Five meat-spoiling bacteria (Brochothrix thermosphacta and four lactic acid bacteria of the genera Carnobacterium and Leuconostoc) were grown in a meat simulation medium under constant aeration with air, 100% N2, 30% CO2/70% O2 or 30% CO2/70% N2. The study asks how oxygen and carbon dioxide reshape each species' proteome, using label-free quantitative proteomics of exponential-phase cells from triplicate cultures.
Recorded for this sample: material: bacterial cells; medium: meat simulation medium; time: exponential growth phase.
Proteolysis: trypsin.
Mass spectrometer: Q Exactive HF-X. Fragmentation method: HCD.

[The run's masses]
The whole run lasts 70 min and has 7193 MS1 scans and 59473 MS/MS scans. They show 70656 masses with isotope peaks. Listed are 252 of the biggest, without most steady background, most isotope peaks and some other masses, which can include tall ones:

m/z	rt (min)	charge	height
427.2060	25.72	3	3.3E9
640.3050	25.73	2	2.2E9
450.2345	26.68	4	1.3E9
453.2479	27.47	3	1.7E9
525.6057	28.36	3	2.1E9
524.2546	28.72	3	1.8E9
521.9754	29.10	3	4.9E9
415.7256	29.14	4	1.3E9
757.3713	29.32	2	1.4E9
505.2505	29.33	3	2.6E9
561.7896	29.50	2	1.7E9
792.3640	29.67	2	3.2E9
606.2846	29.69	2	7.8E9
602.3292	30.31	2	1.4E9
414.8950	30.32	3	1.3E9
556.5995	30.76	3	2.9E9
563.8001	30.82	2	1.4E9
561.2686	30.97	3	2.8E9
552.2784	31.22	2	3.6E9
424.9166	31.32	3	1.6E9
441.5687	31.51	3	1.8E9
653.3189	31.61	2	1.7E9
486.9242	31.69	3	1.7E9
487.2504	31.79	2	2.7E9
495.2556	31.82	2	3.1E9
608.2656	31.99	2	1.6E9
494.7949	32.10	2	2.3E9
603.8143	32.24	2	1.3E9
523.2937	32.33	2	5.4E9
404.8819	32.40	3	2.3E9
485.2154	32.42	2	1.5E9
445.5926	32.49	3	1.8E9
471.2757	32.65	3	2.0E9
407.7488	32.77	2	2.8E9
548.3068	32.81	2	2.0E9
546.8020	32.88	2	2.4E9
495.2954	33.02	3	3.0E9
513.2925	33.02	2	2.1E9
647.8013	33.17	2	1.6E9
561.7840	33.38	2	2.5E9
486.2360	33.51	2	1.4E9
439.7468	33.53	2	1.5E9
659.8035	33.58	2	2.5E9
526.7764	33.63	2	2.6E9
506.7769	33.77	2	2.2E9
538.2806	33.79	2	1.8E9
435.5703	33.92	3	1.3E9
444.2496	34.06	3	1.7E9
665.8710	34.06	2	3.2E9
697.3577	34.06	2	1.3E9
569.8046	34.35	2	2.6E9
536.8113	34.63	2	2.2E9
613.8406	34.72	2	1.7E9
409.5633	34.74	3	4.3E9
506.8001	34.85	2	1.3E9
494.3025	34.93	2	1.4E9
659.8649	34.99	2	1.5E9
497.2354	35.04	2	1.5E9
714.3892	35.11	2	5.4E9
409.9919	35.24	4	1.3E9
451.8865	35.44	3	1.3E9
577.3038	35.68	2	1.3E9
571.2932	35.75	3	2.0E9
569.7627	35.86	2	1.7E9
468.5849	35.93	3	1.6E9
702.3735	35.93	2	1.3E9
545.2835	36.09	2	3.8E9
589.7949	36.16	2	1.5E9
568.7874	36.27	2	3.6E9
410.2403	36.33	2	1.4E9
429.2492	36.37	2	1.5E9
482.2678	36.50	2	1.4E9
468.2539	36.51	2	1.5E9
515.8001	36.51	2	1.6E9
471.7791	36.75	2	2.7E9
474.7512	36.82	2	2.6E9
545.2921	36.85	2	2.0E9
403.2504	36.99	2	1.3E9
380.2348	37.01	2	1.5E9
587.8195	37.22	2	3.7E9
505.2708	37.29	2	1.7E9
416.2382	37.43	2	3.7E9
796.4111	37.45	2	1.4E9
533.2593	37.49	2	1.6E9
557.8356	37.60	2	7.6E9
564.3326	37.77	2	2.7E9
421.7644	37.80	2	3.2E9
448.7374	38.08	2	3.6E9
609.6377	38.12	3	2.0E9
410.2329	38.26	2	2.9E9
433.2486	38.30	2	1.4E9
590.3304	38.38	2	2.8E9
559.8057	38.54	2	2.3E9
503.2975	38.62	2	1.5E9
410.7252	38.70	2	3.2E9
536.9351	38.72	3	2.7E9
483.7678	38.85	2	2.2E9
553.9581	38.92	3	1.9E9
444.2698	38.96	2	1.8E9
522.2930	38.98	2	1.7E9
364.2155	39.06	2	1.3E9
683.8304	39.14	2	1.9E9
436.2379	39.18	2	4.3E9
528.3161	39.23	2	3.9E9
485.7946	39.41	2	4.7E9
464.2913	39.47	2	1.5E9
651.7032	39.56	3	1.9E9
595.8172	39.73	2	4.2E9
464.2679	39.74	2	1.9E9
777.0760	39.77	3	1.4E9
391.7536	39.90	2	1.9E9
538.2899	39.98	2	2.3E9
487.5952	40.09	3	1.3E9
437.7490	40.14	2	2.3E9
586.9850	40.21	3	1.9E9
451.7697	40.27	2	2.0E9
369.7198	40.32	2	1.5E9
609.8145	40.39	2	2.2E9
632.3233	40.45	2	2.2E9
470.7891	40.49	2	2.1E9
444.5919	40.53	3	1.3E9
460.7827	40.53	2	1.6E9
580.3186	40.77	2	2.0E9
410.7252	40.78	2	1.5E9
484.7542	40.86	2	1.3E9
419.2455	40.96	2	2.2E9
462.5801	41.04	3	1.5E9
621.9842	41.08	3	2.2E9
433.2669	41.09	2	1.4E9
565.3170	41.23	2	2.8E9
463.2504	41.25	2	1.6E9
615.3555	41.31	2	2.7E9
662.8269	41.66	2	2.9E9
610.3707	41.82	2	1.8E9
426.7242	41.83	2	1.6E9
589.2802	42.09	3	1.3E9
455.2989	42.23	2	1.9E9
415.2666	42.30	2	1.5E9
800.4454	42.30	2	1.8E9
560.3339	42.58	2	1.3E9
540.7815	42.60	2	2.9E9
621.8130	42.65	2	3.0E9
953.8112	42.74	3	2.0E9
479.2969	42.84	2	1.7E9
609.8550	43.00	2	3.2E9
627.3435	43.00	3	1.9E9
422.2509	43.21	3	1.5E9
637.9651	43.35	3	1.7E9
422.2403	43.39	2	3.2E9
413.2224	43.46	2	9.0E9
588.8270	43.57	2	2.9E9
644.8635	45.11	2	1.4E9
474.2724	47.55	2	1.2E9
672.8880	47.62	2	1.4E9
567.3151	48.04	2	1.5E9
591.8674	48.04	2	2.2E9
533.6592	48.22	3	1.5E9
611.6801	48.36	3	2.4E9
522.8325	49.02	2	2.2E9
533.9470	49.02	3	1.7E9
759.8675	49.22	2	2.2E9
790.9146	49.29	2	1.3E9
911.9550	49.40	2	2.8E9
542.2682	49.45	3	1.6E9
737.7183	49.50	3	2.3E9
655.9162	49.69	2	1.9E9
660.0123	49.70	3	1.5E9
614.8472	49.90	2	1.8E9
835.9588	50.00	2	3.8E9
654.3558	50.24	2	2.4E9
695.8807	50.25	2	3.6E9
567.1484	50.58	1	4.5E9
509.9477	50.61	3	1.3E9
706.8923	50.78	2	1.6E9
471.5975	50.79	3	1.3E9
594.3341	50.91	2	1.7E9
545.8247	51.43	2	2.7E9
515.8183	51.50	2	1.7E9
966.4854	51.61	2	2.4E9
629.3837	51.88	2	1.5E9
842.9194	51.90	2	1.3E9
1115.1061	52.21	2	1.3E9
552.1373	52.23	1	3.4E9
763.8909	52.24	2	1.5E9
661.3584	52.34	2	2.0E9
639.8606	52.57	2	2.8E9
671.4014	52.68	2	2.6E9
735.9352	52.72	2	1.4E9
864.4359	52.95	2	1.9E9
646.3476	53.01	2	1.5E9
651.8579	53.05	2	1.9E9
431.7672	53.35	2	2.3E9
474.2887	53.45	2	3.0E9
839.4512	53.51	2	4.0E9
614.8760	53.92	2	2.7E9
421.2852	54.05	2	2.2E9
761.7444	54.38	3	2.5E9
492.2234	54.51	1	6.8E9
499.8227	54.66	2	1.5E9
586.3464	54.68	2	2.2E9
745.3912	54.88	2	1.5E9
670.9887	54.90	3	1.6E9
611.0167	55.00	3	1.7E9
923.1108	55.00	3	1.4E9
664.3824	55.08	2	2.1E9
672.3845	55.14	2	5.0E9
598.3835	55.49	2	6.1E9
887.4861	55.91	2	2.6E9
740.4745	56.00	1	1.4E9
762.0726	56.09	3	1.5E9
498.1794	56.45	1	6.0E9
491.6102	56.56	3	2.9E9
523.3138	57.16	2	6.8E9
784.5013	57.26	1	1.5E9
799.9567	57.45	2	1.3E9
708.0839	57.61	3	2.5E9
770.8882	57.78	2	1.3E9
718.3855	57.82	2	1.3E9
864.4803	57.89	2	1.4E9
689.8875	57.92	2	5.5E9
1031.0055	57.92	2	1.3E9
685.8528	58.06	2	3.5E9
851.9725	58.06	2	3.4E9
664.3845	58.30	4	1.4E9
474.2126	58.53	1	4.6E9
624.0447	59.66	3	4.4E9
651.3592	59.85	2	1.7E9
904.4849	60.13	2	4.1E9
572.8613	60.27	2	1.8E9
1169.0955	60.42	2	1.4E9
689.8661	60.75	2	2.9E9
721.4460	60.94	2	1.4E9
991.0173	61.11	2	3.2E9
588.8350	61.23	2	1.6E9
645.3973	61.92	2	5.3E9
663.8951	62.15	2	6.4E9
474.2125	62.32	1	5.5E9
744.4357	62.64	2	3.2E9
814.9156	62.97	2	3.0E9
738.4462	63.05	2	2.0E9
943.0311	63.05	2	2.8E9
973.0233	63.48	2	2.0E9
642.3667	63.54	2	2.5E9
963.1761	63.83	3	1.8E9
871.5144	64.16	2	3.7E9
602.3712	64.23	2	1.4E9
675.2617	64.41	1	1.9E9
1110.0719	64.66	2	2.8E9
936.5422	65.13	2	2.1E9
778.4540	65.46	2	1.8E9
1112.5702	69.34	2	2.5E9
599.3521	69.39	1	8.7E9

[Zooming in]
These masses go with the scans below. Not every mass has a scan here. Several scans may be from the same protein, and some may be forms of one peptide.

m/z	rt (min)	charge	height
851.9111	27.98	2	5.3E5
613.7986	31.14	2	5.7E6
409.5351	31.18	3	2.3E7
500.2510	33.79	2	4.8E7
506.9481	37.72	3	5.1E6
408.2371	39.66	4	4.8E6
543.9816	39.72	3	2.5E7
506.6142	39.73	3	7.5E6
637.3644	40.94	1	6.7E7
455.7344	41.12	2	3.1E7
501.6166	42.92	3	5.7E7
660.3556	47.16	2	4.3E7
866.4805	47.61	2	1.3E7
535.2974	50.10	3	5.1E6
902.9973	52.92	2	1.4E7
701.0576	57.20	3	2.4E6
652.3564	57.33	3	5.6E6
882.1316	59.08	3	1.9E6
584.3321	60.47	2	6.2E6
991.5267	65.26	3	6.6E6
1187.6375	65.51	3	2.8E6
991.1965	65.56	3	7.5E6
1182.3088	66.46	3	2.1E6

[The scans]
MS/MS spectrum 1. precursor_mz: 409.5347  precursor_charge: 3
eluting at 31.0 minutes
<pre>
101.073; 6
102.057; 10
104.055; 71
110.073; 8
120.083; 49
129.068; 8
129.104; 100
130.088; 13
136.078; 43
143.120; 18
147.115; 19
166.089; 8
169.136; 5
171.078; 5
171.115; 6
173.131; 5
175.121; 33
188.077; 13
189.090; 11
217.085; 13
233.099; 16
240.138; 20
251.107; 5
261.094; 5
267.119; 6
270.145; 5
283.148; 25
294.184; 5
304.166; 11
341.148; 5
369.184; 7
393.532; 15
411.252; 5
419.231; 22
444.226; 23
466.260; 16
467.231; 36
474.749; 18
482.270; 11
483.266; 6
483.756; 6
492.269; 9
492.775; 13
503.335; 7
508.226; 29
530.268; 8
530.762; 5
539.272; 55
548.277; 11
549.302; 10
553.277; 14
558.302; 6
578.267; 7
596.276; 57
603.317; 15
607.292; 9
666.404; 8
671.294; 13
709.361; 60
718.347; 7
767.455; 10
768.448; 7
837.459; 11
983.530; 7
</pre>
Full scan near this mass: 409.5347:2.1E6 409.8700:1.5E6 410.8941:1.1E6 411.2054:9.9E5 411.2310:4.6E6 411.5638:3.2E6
Leading candidate: MEEKLEYER, probability 99%
Peak identities:
immonium E: 102.057
immonium M: 104.055
immonium Y: 136.078
y(1): 175.121
a(2): 233.099
b(4)-NH3++: 251.107
b(2): 261.094
y(2): 304.166
y(6)++: 419.231
y(3): 467.231
y(7)-H2O++: 474.749
y(7)++: 483.756
y(8)-H2O++: 539.272
y(8)++: 548.277
y(4)-H2O: 578.267
y(4): 596.276
y(5): 709.361
y(6): 837.459

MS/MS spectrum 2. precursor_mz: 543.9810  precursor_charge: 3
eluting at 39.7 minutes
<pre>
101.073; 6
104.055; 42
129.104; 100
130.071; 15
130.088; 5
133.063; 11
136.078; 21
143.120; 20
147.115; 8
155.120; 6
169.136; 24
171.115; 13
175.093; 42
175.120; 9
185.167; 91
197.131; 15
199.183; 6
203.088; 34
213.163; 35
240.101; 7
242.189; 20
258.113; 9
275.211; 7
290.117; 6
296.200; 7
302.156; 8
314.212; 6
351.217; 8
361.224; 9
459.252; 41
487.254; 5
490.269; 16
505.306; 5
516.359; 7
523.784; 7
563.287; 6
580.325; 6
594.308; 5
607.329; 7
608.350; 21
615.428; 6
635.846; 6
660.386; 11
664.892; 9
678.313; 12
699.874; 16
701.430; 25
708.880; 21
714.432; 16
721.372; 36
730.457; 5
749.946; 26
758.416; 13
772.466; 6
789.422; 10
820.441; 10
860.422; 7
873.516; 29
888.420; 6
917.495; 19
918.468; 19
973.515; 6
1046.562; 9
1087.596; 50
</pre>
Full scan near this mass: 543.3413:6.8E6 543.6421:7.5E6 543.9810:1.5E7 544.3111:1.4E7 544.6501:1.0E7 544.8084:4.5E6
Leading candidate: MAVIKPEMDVIQKK, probability 99%
Peak identities:
immonium Q: 101.073
immonium M: 104.055
y(1)-H2O: 129.104
y(1)-NH3: 130.088
y(1): 147.115
a(2): 175.093
b(2): 203.088
y(2): 275.211
b(3): 302.156
y(4): 516.359
y(10)++: 608.350
y(5): 615.428
y(11)++: 664.892
y(12)++: 714.432
y(6): 730.457
y(13)++: 749.946
y(8)-NH3: 973.515
y(9): 1087.596
Apparently also in the isolation window: IVEQLKEEGIEVSR, charge 3, m/z 543.64; its peaks: y(1) 175.120, b(2) 213.163, y(3) 361.224, y(4) 490.269, y(7) 789.422, y(8) 918.468, y(9) 1046.562

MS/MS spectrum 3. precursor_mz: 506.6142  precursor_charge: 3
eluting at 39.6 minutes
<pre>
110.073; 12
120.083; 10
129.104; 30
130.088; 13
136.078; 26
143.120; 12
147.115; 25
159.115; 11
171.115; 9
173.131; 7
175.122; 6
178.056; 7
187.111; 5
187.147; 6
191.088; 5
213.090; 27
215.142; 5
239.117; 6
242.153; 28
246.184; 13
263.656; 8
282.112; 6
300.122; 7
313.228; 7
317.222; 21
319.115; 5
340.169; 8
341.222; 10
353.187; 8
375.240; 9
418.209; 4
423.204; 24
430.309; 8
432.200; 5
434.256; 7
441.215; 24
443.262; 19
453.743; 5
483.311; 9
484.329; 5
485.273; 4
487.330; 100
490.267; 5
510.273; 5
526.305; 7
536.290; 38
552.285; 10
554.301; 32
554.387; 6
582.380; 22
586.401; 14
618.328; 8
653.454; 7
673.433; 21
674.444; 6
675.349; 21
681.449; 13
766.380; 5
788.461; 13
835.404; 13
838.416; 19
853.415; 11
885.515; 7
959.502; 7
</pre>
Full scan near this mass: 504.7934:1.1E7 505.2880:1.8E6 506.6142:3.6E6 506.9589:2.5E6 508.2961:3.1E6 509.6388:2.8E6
Leading candidate: MAVIKPEM[Oxidation]DVIQK, probability 65%; M[Oxidation]AVIKPEMDVIQK, probability 25%
These differ only in where the modification sits.
Peak identities, assuming the first:
y(1)-NH3: 130.088
y(1): 147.115
b(5)-NH3++: 263.656
precursor-CH4SO+++: 485.273
y(4): 487.330
b(5)-NH3: 526.305
y(9)++: 552.285

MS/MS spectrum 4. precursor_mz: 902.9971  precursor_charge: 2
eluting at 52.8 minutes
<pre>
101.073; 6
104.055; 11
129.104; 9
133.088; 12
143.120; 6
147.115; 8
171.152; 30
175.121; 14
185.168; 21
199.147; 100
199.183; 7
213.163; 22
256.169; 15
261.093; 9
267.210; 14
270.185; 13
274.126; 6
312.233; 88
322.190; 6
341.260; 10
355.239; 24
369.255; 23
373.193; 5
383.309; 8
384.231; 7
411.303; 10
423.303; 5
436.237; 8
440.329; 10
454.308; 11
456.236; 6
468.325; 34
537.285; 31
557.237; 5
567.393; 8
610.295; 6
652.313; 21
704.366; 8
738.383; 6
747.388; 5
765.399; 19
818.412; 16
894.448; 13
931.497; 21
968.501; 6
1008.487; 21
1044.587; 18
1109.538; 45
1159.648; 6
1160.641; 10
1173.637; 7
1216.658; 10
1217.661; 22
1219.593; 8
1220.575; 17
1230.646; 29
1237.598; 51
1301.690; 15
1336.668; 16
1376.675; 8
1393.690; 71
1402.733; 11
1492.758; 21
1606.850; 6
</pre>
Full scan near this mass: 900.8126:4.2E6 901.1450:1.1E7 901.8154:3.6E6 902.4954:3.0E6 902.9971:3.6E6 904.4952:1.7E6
Leading candidate: VVIVGVQTNELDTNFR picked at isotope +1, probability 99%
Peak identities:
immonium Q: 101.073
a(2): 171.152
y(1): 175.121
int. VI-CO: 185.168
b(2): 199.147
int. VI: 213.163
int. VGV: 256.169
int. IVG: 270.185
b(3): 312.233
y(2): 322.190
int. VIVG: 369.255
a(4): 383.309
int. VGVQ: 384.231
b(4): 411.303
y(3): 436.237
a(5): 440.329
b(5): 468.325
y(4): 537.285
b(6): 567.393
y(10)-H2O++: 610.295
y(5): 652.313
y(6)-H2O: 747.388
y(6): 765.399
y(7): 894.448
y(8): 1008.487
y(9): 1109.538
y(10)-H2O: 1219.593
y(10)-NH3: 1220.575
y(10): 1237.598
y(11): 1336.668
y(12)-NH3: 1376.675
y(12): 1393.690
y(13): 1492.758

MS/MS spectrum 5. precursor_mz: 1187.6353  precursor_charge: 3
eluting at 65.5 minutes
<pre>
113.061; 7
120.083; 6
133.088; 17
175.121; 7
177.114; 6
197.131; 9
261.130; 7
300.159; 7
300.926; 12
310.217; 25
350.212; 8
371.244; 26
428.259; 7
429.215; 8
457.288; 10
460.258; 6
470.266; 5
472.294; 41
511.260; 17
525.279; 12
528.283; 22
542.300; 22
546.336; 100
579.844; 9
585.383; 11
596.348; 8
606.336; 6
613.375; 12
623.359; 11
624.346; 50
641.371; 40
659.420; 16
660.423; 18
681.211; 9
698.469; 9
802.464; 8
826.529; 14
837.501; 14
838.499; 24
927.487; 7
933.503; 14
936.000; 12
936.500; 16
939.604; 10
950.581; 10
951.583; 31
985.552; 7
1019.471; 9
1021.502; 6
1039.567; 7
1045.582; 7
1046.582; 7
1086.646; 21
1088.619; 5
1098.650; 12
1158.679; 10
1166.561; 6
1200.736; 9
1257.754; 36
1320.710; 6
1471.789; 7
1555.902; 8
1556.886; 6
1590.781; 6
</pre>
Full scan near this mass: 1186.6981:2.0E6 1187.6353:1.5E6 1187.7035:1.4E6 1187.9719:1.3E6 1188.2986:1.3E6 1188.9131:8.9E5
Leading candidate: YEDLEIAANMMKGHHLAPNVTAWIVPGSRAIR, probability 35%
Peak identities:
y(1): 175.121
y(8)++: 428.259
y(8)-H2O: 837.501
y(8)-NH3: 838.499
y(9)-H2O: 950.581
y(9)-NH3: 951.583
b(9): 1019.471
y(19)-NH3++: 1039.567

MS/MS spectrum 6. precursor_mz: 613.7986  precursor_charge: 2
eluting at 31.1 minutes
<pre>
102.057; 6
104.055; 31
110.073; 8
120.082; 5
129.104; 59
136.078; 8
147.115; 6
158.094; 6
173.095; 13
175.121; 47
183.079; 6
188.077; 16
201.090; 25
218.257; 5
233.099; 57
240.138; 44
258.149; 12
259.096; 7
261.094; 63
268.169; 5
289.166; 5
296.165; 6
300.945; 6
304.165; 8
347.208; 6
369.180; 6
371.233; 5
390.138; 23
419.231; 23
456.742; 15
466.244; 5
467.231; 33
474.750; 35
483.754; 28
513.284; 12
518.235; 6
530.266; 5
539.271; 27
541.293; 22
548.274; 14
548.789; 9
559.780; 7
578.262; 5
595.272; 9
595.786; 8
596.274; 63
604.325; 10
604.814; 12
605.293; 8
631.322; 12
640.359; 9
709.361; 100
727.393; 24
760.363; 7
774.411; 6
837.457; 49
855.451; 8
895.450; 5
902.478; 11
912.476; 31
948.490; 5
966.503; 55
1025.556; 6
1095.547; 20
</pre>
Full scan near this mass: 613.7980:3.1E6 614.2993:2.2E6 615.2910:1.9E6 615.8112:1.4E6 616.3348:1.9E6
Same neutral mass as scan 1, in a different charge state and at about the same time. Shared peaks include that scan's y(2), y(3), y(4), y(5), y(6), y(6)++, y(7)++ and y(8)++.
Leading candidate: MEEKLEYER, probability 99%
Peak identities:
immonium E: 102.057
immonium M: 104.055
immonium Y: 136.078
y(1)-NH3: 158.094
y(1): 175.121
a(2): 233.099
int. EK-H2O: 240.138
int. EK: 258.149
int. EE: 259.096
b(2): 261.094
y(2): 304.165
int. EKL: 371.233
b(3): 390.138
y(6)++: 419.231
y(3): 467.231
y(7)-H2O++: 474.750
y(7)++: 483.754
b(4): 518.235
y(8)-H2O++: 539.271
y(8)++: 548.274
y(4)-H2O: 578.262
y(4): 596.274
b(5): 631.322
y(5): 709.361
b(6): 760.363
y(6): 837.457
y(7)-H2O: 948.490
y(7): 966.503
y(8): 1095.547

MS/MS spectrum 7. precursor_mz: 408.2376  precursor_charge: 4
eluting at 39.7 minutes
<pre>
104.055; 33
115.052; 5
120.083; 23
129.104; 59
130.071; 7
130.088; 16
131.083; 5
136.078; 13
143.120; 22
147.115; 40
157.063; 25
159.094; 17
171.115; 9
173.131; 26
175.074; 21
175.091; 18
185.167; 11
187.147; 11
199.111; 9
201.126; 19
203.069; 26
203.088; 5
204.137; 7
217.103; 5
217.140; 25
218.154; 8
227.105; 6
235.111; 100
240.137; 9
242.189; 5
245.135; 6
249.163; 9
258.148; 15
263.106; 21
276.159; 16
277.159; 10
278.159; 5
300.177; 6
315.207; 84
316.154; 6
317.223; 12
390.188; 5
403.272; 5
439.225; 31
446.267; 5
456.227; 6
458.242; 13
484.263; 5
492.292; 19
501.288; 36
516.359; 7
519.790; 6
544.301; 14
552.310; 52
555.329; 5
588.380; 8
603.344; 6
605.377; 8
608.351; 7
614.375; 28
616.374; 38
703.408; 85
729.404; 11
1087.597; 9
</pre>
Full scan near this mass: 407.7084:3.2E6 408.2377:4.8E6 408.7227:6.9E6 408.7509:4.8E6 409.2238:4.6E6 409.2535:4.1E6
The same neutral mass as scan 2, at another charge and at about the same time. The peaks in common include scan 2's b(2), y(1), y(4), y(9) and y(10)++.
Leading candidate: MAVIKPEMDVIQKK, probability 90%
Peak identities:
immonium M: 104.055
y(1)-H2O: 129.104
y(1)-NH3: 130.088
y(1): 147.115
a(2): 175.091
b(2): 203.088
y(3): 403.272
y(4): 516.359
y(9)++: 544.301
y(10)++: 608.351
y(9): 1087.597
Apparently also in the isolation window: SDLWPAK, charge 2, m/z 408.72; its peaks: b(2) 203.069, y(2) 218.154, y(3) 315.207, b(3) 316.154, y(4) 501.288, y(5) 614.375, y(6) 729.404

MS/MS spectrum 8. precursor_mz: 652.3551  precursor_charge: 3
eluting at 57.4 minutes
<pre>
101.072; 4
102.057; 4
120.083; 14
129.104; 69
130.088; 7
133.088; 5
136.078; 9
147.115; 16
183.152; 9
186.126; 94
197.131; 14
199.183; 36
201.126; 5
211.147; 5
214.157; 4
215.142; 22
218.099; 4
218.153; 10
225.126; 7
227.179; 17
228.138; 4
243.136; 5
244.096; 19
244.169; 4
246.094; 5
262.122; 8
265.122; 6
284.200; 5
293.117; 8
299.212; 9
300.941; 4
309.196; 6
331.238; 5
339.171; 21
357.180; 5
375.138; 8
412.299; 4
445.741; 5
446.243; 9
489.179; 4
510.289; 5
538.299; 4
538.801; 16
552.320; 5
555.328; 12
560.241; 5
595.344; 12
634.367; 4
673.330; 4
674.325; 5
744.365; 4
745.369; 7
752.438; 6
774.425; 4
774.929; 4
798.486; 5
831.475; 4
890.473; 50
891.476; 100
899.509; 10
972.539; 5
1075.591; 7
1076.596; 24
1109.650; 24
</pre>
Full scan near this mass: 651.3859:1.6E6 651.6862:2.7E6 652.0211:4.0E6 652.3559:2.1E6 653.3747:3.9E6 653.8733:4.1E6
Leading candidate: ELNMDQIPIFTVYNKK picked at isotope +2, probability 90%
Peak identities:
immonium Q: 101.072
a(1): 102.057
immonium F: 120.083
y(1)-H2O: 129.104
y(1)-NH3: 130.088
immonium Y: 136.078
y(1): 147.115
a(2): 215.142
b(2)-H2O: 225.126
b(2): 243.136
b(3)-H2O: 339.171
b(3): 357.180
int. MDQ: 375.138
int. NMDQ: 489.179
y(4): 552.320
y(9)++: 555.328
y(5)-NH3: 634.367
y(6): 752.438
y(7): 899.509
y(9): 1109.650

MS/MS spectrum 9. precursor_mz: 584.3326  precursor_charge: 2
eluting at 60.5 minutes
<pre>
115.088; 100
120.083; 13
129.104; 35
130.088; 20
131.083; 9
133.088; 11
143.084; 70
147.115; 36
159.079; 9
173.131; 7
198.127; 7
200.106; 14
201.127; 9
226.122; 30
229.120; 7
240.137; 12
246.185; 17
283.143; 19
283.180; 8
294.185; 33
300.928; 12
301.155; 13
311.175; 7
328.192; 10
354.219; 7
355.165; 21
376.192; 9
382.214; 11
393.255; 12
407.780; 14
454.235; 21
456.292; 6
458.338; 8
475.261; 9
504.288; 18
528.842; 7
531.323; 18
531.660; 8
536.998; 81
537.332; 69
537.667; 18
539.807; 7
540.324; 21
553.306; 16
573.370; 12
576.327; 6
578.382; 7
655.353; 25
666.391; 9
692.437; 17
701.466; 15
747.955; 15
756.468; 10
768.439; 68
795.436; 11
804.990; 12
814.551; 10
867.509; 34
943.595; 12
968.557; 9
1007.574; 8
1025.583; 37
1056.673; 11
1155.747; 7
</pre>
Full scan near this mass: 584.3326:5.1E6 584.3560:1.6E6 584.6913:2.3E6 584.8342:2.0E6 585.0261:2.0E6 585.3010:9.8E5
Leading candidate: AAGTVLDFVFK, probability 99%
Peak identities:
a(2): 115.088
immonium F: 120.083
y(1)-H2O: 129.104
y(1)-NH3: 130.088
int. GT-CO: 131.083
b(2): 143.084
y(1): 147.115
int. GT: 159.079
int. TV-CO: 173.131
b(3): 200.106
int. TV: 201.127
int. LD: 229.120
b(4)-H2O: 283.143
y(2): 294.185
b(4): 301.155
int. VLD: 328.192
int. LDF: 376.192
b(5)-H2O: 382.214
y(3): 393.255
int. VLDF: 475.261
y(9)-H2O++: 504.288
y(10)-H2O++: 539.807
y(4): 540.324
y(5): 655.353
y(6): 768.439
y(7): 867.509
y(8): 968.557
y(9)-H2O: 1007.574
y(9): 1025.583
Apparently also in the isolation window: AAPQEVVLEIKDLVVK, charge 3, m/z 584.36; its peaks: b(3) 240.137, y(2) 246.185, y(4) 458.338, y(5) 573.370, y(6) 701.466, y(7) 814.551, y(8) 943.595, y(10) 1155.747

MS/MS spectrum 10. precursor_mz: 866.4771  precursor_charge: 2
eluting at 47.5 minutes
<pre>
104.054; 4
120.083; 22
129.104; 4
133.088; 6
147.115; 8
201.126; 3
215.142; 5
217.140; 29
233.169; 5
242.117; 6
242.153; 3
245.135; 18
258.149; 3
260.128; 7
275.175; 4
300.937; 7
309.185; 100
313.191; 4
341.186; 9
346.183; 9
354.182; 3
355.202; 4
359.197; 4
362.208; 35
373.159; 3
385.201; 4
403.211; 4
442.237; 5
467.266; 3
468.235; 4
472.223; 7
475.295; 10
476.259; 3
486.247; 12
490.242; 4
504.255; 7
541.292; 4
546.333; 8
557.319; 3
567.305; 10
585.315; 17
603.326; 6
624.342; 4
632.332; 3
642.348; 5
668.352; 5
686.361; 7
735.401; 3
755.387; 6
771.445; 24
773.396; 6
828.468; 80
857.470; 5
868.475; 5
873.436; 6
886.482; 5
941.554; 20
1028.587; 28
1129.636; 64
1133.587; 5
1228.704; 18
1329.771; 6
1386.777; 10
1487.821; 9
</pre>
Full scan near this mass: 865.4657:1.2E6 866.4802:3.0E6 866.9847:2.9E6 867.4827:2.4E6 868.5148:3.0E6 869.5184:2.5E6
Leading candidate: MLTGTVTSIGPQAISQK, probability 90%
Peak identities:
immonium M: 104.054
y(1)-H2O: 129.104
y(1): 147.115
int. TV: 201.126
int. LT: 215.142
a(2): 217.140
int. TGT-H2O: 242.117
b(2): 245.135
y(2)-NH3: 258.149
int. TGT: 260.128
y(2): 275.175
int. QAI: 313.191
b(3): 346.183
int. GPQA: 354.182
int. SIGP: 355.202
int. TGTV: 359.197
y(3): 362.208
b(4): 403.211
y(4): 475.295
a(5): 476.259
b(5)-H2O: 486.247
b(5): 504.255
y(5): 546.333
b(6)-H2O: 585.315
b(6): 603.326
b(7)-H2O: 686.361
y(7): 771.445
b(8)-H2O: 773.396
y(8): 828.468
precursor-H2O++: 857.470
b(9)-H2O: 886.482
y(9): 941.554
y(10): 1028.587
y(11): 1129.636
y(12): 1228.704
y(14): 1386.777
y(15): 1487.821

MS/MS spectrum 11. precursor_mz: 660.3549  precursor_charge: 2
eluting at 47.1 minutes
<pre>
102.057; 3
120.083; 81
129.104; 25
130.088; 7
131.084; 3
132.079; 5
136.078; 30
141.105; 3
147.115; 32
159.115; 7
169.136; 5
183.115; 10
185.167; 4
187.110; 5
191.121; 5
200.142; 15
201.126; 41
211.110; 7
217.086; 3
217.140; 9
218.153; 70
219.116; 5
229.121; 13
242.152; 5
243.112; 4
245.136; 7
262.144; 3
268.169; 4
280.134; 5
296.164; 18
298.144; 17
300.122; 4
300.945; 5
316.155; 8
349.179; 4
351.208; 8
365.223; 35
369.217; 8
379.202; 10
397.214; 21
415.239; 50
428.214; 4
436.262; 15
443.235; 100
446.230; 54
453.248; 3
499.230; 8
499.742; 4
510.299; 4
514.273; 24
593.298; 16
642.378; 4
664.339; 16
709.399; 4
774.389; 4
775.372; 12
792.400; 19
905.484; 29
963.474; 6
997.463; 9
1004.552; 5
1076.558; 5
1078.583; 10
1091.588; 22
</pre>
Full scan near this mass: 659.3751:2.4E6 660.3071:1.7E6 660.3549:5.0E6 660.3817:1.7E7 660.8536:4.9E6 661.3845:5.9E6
Leading candidate: EVSVIQAFPSDK, probability 99%
Peak identities:
a(1): 102.057
immonium F: 120.083
y(1)-H2O: 129.104
y(1)-NH3: 130.088
y(1): 147.115
int. VS-CO: 159.115
int. VS: 187.110
int. AF-CO: 191.121
a(2): 201.126
b(2)-H2O: 211.110
int. AF: 219.116
b(2): 229.121
int. IQ: 242.152
y(2): 262.144
b(3)-H2O: 298.144
int. PSD: 300.122
b(3): 316.155
y(3): 349.179
b(4)-H2O: 397.214
y(4): 446.230
y(8)++: 453.248
b(5)-H2O: 510.299
y(5): 593.298
y(6): 664.339
b(7)-H2O: 709.399
y(7)-H2O: 774.389
y(7)-NH3: 775.372
y(7): 792.400
y(8): 905.484
y(9): 1004.552
y(10): 1091.588

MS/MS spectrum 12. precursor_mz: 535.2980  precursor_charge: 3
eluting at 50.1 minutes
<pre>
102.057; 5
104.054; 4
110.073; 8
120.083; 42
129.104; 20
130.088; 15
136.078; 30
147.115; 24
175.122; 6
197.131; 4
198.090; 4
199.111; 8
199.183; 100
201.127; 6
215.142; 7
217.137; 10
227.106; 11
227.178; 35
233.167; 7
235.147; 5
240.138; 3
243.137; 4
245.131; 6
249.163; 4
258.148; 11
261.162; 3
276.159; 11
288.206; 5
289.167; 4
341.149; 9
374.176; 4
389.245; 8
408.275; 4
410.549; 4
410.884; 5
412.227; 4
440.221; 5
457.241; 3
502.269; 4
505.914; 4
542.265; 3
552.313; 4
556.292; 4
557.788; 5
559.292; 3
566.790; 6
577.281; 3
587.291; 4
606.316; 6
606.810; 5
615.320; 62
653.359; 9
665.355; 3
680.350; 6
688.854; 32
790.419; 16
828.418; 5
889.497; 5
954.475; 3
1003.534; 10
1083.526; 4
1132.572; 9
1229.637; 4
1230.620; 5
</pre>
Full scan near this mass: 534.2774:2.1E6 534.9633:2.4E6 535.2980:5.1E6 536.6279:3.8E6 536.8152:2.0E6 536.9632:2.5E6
Leading candidate: none found

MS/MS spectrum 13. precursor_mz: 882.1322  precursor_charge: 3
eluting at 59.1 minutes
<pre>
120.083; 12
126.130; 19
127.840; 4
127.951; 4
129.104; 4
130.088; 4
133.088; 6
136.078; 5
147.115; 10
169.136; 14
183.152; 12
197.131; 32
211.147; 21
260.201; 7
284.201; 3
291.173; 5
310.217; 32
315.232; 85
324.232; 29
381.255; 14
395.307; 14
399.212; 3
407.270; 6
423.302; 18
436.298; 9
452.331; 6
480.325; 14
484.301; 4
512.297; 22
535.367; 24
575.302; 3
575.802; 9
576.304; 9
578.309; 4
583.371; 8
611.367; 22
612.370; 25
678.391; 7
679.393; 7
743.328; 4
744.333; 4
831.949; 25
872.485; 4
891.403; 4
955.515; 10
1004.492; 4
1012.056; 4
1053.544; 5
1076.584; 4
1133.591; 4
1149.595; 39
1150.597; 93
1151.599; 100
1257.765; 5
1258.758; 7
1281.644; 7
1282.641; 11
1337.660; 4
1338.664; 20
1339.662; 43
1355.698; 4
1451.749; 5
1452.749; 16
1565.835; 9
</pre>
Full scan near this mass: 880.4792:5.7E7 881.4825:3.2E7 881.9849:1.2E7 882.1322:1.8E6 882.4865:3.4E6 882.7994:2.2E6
Leading candidate: YSLEELGQLTETAHGQVVAELTQK, probability 60%
Peak identities:
y(1)-NH3: 130.088
immonium Y: 136.078
y(1): 147.115
y(18)++: 955.515
y(19)++: 1012.056
y(20)++: 1076.584

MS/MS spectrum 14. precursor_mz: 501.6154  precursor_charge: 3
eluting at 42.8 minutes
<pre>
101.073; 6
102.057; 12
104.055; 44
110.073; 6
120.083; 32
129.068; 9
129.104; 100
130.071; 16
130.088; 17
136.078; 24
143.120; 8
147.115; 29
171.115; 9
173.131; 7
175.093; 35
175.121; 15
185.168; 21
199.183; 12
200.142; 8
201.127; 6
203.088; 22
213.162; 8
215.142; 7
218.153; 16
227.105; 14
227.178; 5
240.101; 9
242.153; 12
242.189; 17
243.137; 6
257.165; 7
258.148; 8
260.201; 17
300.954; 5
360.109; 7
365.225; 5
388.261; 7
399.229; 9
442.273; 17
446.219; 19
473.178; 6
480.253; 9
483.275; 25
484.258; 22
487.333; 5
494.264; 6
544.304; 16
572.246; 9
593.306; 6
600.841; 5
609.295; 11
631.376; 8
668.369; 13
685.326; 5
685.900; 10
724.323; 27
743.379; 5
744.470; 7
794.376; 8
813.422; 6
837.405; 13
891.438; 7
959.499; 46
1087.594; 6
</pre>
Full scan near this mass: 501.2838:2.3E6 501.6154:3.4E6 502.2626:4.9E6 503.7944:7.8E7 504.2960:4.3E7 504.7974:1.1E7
Leading candidate: MAVIKPEMDVIQK picked at isotope +1, probability 99%
Peak identities:
immonium Q: 101.073
immonium E: 102.057
immonium M: 104.055
y(1)-H2O: 129.104
y(1)-NH3: 130.088
y(1): 147.115
a(2): 175.093
b(2): 203.088
y(2)-H2O: 257.165
y(2)-NH3: 258.148
y(3): 388.261
int. PEMD: 473.178
y(8)++: 480.253
y(4): 487.333
y(9)++: 544.304
int. PEMDV: 572.246
y(10)++: 600.841
y(12)++: 685.900
y(8): 959.499
y(9): 1087.594

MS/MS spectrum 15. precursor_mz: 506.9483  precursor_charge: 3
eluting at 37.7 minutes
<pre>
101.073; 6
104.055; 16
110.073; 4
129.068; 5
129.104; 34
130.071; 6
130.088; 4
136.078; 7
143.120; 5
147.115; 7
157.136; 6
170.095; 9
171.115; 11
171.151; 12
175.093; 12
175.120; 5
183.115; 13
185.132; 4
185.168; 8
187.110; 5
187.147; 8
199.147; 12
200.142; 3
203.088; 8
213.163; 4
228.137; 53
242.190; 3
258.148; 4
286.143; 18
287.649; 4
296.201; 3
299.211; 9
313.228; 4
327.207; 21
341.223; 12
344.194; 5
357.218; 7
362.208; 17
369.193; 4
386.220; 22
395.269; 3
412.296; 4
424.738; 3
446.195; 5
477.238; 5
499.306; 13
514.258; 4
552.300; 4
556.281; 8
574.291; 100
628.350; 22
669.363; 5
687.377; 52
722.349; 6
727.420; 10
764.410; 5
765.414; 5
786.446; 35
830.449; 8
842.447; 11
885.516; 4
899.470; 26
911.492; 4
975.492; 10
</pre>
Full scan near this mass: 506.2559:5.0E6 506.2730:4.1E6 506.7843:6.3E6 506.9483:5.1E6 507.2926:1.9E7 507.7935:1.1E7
Leading candidate: MAVIKPEM[Oxidation]DVIQK picked at isotope +1, probability 35%
Peak identities:
immonium M: 104.055
y(1)-NH3: 130.088
y(1): 147.115
a(2): 175.093
b(2): 203.088
y(2)-NH3: 258.148
y(9)++: 552.300
y(8): 975.492

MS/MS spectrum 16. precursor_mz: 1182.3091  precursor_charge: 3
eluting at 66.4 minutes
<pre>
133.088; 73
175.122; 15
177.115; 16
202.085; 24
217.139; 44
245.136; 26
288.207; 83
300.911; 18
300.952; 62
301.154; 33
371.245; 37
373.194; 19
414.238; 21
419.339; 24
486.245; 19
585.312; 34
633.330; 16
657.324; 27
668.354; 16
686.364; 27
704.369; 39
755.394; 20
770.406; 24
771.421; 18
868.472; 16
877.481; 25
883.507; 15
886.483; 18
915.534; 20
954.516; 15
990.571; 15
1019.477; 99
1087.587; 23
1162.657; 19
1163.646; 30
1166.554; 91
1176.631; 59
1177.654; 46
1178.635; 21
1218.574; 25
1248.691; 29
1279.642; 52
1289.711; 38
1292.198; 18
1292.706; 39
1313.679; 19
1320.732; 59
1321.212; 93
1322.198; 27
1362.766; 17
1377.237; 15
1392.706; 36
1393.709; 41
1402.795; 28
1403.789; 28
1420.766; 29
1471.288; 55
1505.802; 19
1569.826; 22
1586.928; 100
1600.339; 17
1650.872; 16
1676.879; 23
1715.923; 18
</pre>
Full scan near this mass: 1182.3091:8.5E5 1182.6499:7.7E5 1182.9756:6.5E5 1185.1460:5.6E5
Leading candidate: MLTGTVTSIGPQAISQKDPIIILFGEEATEDIR picked at isotope +1, probability 99%
Peak identities:
y(1): 175.122
a(2): 217.139
b(2): 245.136
y(2): 288.207
b(5)-H2O: 486.245
b(6)-H2O: 585.312
y(5): 633.330
b(7)-H2O: 686.364
b(7): 704.369
b(9)-H2O: 886.483
b(19)-H2O++: 954.516
y(9): 1019.477
y(19)++: 1087.587
y(10): 1166.554
y(11): 1279.642
y(23)++: 1292.198
y(23)++ iso1: 1292.706
y(24)++: 1320.732
y(25)++: 1377.237
y(12): 1392.706
y(12) iso1: 1393.709
b(27)++: 1420.766
y(27)++: 1471.288
y(13): 1505.802
b(32)-NH3++: 1676.879
y(15): 1715.923

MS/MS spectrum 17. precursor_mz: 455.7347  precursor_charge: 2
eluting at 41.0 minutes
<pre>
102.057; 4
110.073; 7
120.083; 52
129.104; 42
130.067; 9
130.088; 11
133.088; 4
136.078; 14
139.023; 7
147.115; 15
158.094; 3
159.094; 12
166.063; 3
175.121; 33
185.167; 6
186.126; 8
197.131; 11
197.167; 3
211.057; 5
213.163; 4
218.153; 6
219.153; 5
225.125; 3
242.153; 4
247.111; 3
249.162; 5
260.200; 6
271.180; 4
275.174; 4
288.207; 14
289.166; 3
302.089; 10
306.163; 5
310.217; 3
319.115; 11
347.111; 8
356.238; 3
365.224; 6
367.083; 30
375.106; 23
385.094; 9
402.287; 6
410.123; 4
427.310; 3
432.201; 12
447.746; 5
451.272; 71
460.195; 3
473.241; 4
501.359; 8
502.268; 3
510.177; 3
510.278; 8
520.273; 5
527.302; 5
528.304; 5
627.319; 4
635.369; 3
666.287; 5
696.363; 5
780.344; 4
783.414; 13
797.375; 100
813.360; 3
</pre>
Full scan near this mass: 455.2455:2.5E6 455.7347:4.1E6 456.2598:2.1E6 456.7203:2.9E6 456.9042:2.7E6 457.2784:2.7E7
Leading candidate: no peptide assigned

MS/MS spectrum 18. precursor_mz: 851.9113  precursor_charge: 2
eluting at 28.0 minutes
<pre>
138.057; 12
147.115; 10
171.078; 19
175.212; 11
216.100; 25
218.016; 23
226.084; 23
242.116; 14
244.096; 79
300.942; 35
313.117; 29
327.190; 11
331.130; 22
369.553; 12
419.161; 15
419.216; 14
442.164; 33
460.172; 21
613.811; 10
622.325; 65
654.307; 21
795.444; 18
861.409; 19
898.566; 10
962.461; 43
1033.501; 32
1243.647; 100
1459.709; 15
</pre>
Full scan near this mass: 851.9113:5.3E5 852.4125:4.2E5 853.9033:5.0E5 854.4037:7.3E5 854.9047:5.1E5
Leading candidate: NESEPLATSQQNQEK, probability 99%
Peak identities:
y(1): 147.115
a(2): 216.100
b(2)-H2O: 226.084
b(2): 244.096
b(3)-H2O: 313.117
b(3): 331.130
b(4)-H2O: 442.164
b(4): 460.172
y(11)-NH3++: 613.811
y(11)++: 622.325
y(7): 861.409
y(8): 962.461
y(9): 1033.501
y(11): 1243.647
y(13): 1459.709

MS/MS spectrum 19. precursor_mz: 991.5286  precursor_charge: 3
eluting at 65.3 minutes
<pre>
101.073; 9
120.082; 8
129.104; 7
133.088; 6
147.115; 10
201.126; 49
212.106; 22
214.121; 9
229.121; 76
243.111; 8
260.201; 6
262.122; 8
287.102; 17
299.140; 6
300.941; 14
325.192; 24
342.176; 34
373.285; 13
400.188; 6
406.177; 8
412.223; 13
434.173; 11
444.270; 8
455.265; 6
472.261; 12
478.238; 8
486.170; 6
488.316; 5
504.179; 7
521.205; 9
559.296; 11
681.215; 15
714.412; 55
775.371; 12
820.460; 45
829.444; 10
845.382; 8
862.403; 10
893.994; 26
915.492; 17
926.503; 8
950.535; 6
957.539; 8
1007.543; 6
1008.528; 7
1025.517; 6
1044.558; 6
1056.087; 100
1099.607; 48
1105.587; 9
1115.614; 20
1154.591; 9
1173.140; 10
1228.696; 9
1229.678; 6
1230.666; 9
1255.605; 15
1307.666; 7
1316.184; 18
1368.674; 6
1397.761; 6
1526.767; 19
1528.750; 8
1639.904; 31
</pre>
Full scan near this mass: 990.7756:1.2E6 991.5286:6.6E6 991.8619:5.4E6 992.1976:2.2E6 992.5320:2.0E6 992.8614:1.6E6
Leading candidate: DLLN[Deamidated]GNFSPNLFPNSLISAKDPEDLLK, probability 80%; DLLNGN[Deamidated]FSPNLFPNSLISAKDPEDLLK, probability 15%
These differ only in where the modification sits.
Peak identities, assuming the first:
immonium F: 120.082
y(1)-H2O: 129.104
y(1): 147.115
a(2): 201.126
int. PN: 212.106
b(2): 229.121
y(2): 260.201
int. NF: 262.122
int. N[Deamidated]GN: 287.102
int. SPN: 299.140
int. PNL: 325.192
y(3): 373.285
int. LN[Deamidated]GN: 400.188
int. GNFS: 406.177
int. SPNL: 412.223
int. N[Deamidated]GNF: 434.173
int. PNLF: 472.261
y(4): 488.316
y(6): 714.412
b(7): 775.371
y(15)++: 820.460
y(7): 829.444
b(8)-NH3: 845.382
b(8): 862.403
y(16)++: 893.994
y(25)+++: 915.492
y(17)++: 950.535
y(8): 957.539
y(19)++: 1056.087
y(20)++: 1099.607
y(10): 1115.614
y(21)++: 1173.140
y(11): 1228.696
y(24)-NH3++: 1307.666
y(24)++: 1316.184
y(15): 1639.904

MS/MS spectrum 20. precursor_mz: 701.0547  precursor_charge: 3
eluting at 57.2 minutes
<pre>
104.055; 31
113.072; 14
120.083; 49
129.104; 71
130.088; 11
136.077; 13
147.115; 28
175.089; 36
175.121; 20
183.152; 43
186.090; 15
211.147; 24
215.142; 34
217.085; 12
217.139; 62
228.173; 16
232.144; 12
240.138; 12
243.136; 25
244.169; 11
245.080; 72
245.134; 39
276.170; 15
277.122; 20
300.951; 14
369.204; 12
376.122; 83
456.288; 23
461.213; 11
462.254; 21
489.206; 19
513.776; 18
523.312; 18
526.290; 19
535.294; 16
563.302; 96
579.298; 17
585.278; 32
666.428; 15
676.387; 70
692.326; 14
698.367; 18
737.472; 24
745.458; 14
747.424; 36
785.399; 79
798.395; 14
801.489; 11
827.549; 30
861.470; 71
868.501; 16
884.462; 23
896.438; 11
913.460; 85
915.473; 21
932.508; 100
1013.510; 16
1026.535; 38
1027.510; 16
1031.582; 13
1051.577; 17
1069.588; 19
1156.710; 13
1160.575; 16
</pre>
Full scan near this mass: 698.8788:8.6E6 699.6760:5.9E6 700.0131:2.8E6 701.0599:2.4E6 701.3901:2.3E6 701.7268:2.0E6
Leading candidate: VKLDPIAMNSVANAITWTR picked at isotope +1, probability 99%
Peak identities:
immonium M: 104.055
y(1): 175.121
b(2)-NH3: 211.147
b(2): 228.173
y(2): 276.170
b(4): 456.288
y(3): 462.254
b(10)-H2O++: 526.290
b(10)++: 535.294
y(4): 563.302
b(6): 666.428
y(5): 676.387
b(7): 737.472
y(6): 747.424
y(7): 861.470
b(8): 868.501
y(8)-NH3: 915.473
y(8): 932.508
y(9): 1031.582
b(10)-H2O: 1051.577
b(10): 1069.588

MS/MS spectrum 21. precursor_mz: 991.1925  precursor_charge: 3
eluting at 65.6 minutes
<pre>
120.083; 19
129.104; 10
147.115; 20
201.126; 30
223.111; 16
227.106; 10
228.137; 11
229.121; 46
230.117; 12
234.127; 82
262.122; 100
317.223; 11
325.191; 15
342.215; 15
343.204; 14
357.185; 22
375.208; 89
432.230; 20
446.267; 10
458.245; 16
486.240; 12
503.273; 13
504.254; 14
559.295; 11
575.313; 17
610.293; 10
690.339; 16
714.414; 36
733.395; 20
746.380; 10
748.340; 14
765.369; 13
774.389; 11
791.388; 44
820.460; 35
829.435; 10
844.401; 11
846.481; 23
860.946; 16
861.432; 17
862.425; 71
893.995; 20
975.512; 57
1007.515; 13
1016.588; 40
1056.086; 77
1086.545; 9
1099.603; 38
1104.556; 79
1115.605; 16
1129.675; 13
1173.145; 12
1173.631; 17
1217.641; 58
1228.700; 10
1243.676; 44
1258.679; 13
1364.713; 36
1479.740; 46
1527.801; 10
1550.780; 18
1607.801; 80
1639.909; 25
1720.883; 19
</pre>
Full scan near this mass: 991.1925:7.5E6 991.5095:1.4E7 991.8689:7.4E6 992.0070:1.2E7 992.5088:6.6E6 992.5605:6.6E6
Leading candidate: DLLNGNFSPNLFPNSLISAKDPEDLLK, probability 90%
Peak identities:
immonium F: 120.083
y(1)-H2O: 129.104
y(1): 147.115
a(2): 201.126
b(2): 229.121
int. PNL: 325.191
b(6)-NH3: 610.293
y(6): 714.414
b(7): 774.389
y(15)++: 820.460
y(7): 829.435
b(8)-NH3: 844.401
y(16)++: 893.995
y(19)++: 1056.086
y(20)++: 1099.603
y(10): 1115.605
y(21)++: 1173.145
y(11): 1228.700
y(23)++: 1258.679
y(15): 1639.909
Apparently also in the isolation window: NFLGADFLELATDEEAVK, charge 2, m/z 991.51; its peaks: b(2) 262.122, y(3) 317.223, b(3) 375.208, b(4) 432.230, y(4) 446.267, y(5) 575.313, y(6) 690.339, b(7) 765.369, y(7) 791.388, y(8) 862.425, y(9) 975.512, y(10) 1104.556, y(11) 1217.641, y(12) 1364.713, y(13) 1479.740, y(14) 1550.780, y(15) 1607.801, y(16) 1720.883

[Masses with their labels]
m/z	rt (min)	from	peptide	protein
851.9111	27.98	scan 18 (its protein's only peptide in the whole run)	NESEPLATSQQNQEK	Uncharacterized protein (A0A7Z8CYM5) (rests on one peptide)
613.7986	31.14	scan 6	MEEKLEYER	a variant or close relative of hflX
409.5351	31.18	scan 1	MEEKLEYER	a variant or close relative of hflX
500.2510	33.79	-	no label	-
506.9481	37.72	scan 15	MAVIKPEM[Oxidation]DVIQK picked at isotope +1 (only a guess)	yidC, if the peptide is right
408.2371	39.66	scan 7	MAVIKPEMDVIQKK	yidC
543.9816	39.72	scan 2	MAVIKPEMDVIQKK	yidC
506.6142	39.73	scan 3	MAVIKPEM[Oxidation]DVIQK (site uncertain)	yidC
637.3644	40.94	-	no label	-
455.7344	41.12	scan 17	no label	-
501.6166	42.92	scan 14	MAVIKPEMDVIQK picked at isotope +1	yidC
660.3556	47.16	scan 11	EVSVIQAFPSDK	PTS sorbitol transporter subunit IIA (A0A2R8A2D2)
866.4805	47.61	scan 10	MLTGTVTSIGPQAISQK	PTS sorbitol transporter subunit IIA (A0A2R8A2D2)
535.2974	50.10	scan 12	no label	-
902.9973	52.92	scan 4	VVIVGVQTNELDTNFR picked at isotope +1	hflX
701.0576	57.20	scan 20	VKLDPIAMNSVANAITWTR picked at isotope +1	Lipoprotein (A0AAW8RBF5)
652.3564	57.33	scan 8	ELNMDQIPIFTVYNKK picked at isotope +2	hflX
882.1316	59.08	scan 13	YSLEELGQLTETAHGQVVAELTQK (uncertain)	hflX, if the peptide is right
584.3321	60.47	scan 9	AAGTVLDFVFK	Lipoprotein (A0AAW8RBF5)
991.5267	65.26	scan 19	DLLN[Deamidated]GNFSPNLFPNSLISAKDPEDLLK (site uncertain)	hflX
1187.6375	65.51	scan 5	YEDLEIAANMMKGHHLAPNVTAWIVPGSRAIR (only a guess)	-
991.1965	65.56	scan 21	DLLNGNFSPNLFPNSLISAKDPEDLLK	hflX
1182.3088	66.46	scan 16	MLTGTVTSIGPQAISQKDPIIILFGEEATEDIR picked at isotope +1	PTS sorbitol transporter subunit IIA (A0A2R8A2D2)

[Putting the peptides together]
- Scans 1, 4, 6, 8, 19 and 21: 4 peptides of GTPase HflX (hflX, A0AAW8RAT5) or of its close relatives. Scan 13 may belong here too.
- Scans 2, 3, 7 and 14: 2 peptides of Membrane protein insertase YidC (yidC, A0AAW8R8J6). These scans cover residues 92-105 of its 305 residues. Scan 15 may belong here too.
- Scans 9 and 20: 2 peptides of Lipoprotein (MX635_11955, A0AAW8RBF5). These scans cover residues 64-74 and 160-178 of its 283 residues.
- Scans 10, 11 and 16: 3 peptides of PTS sorbitol transporter subunit IIA (CKN69_05650, A0A2R8A2D2). These scans cover residues 1-45 of its 120 residues.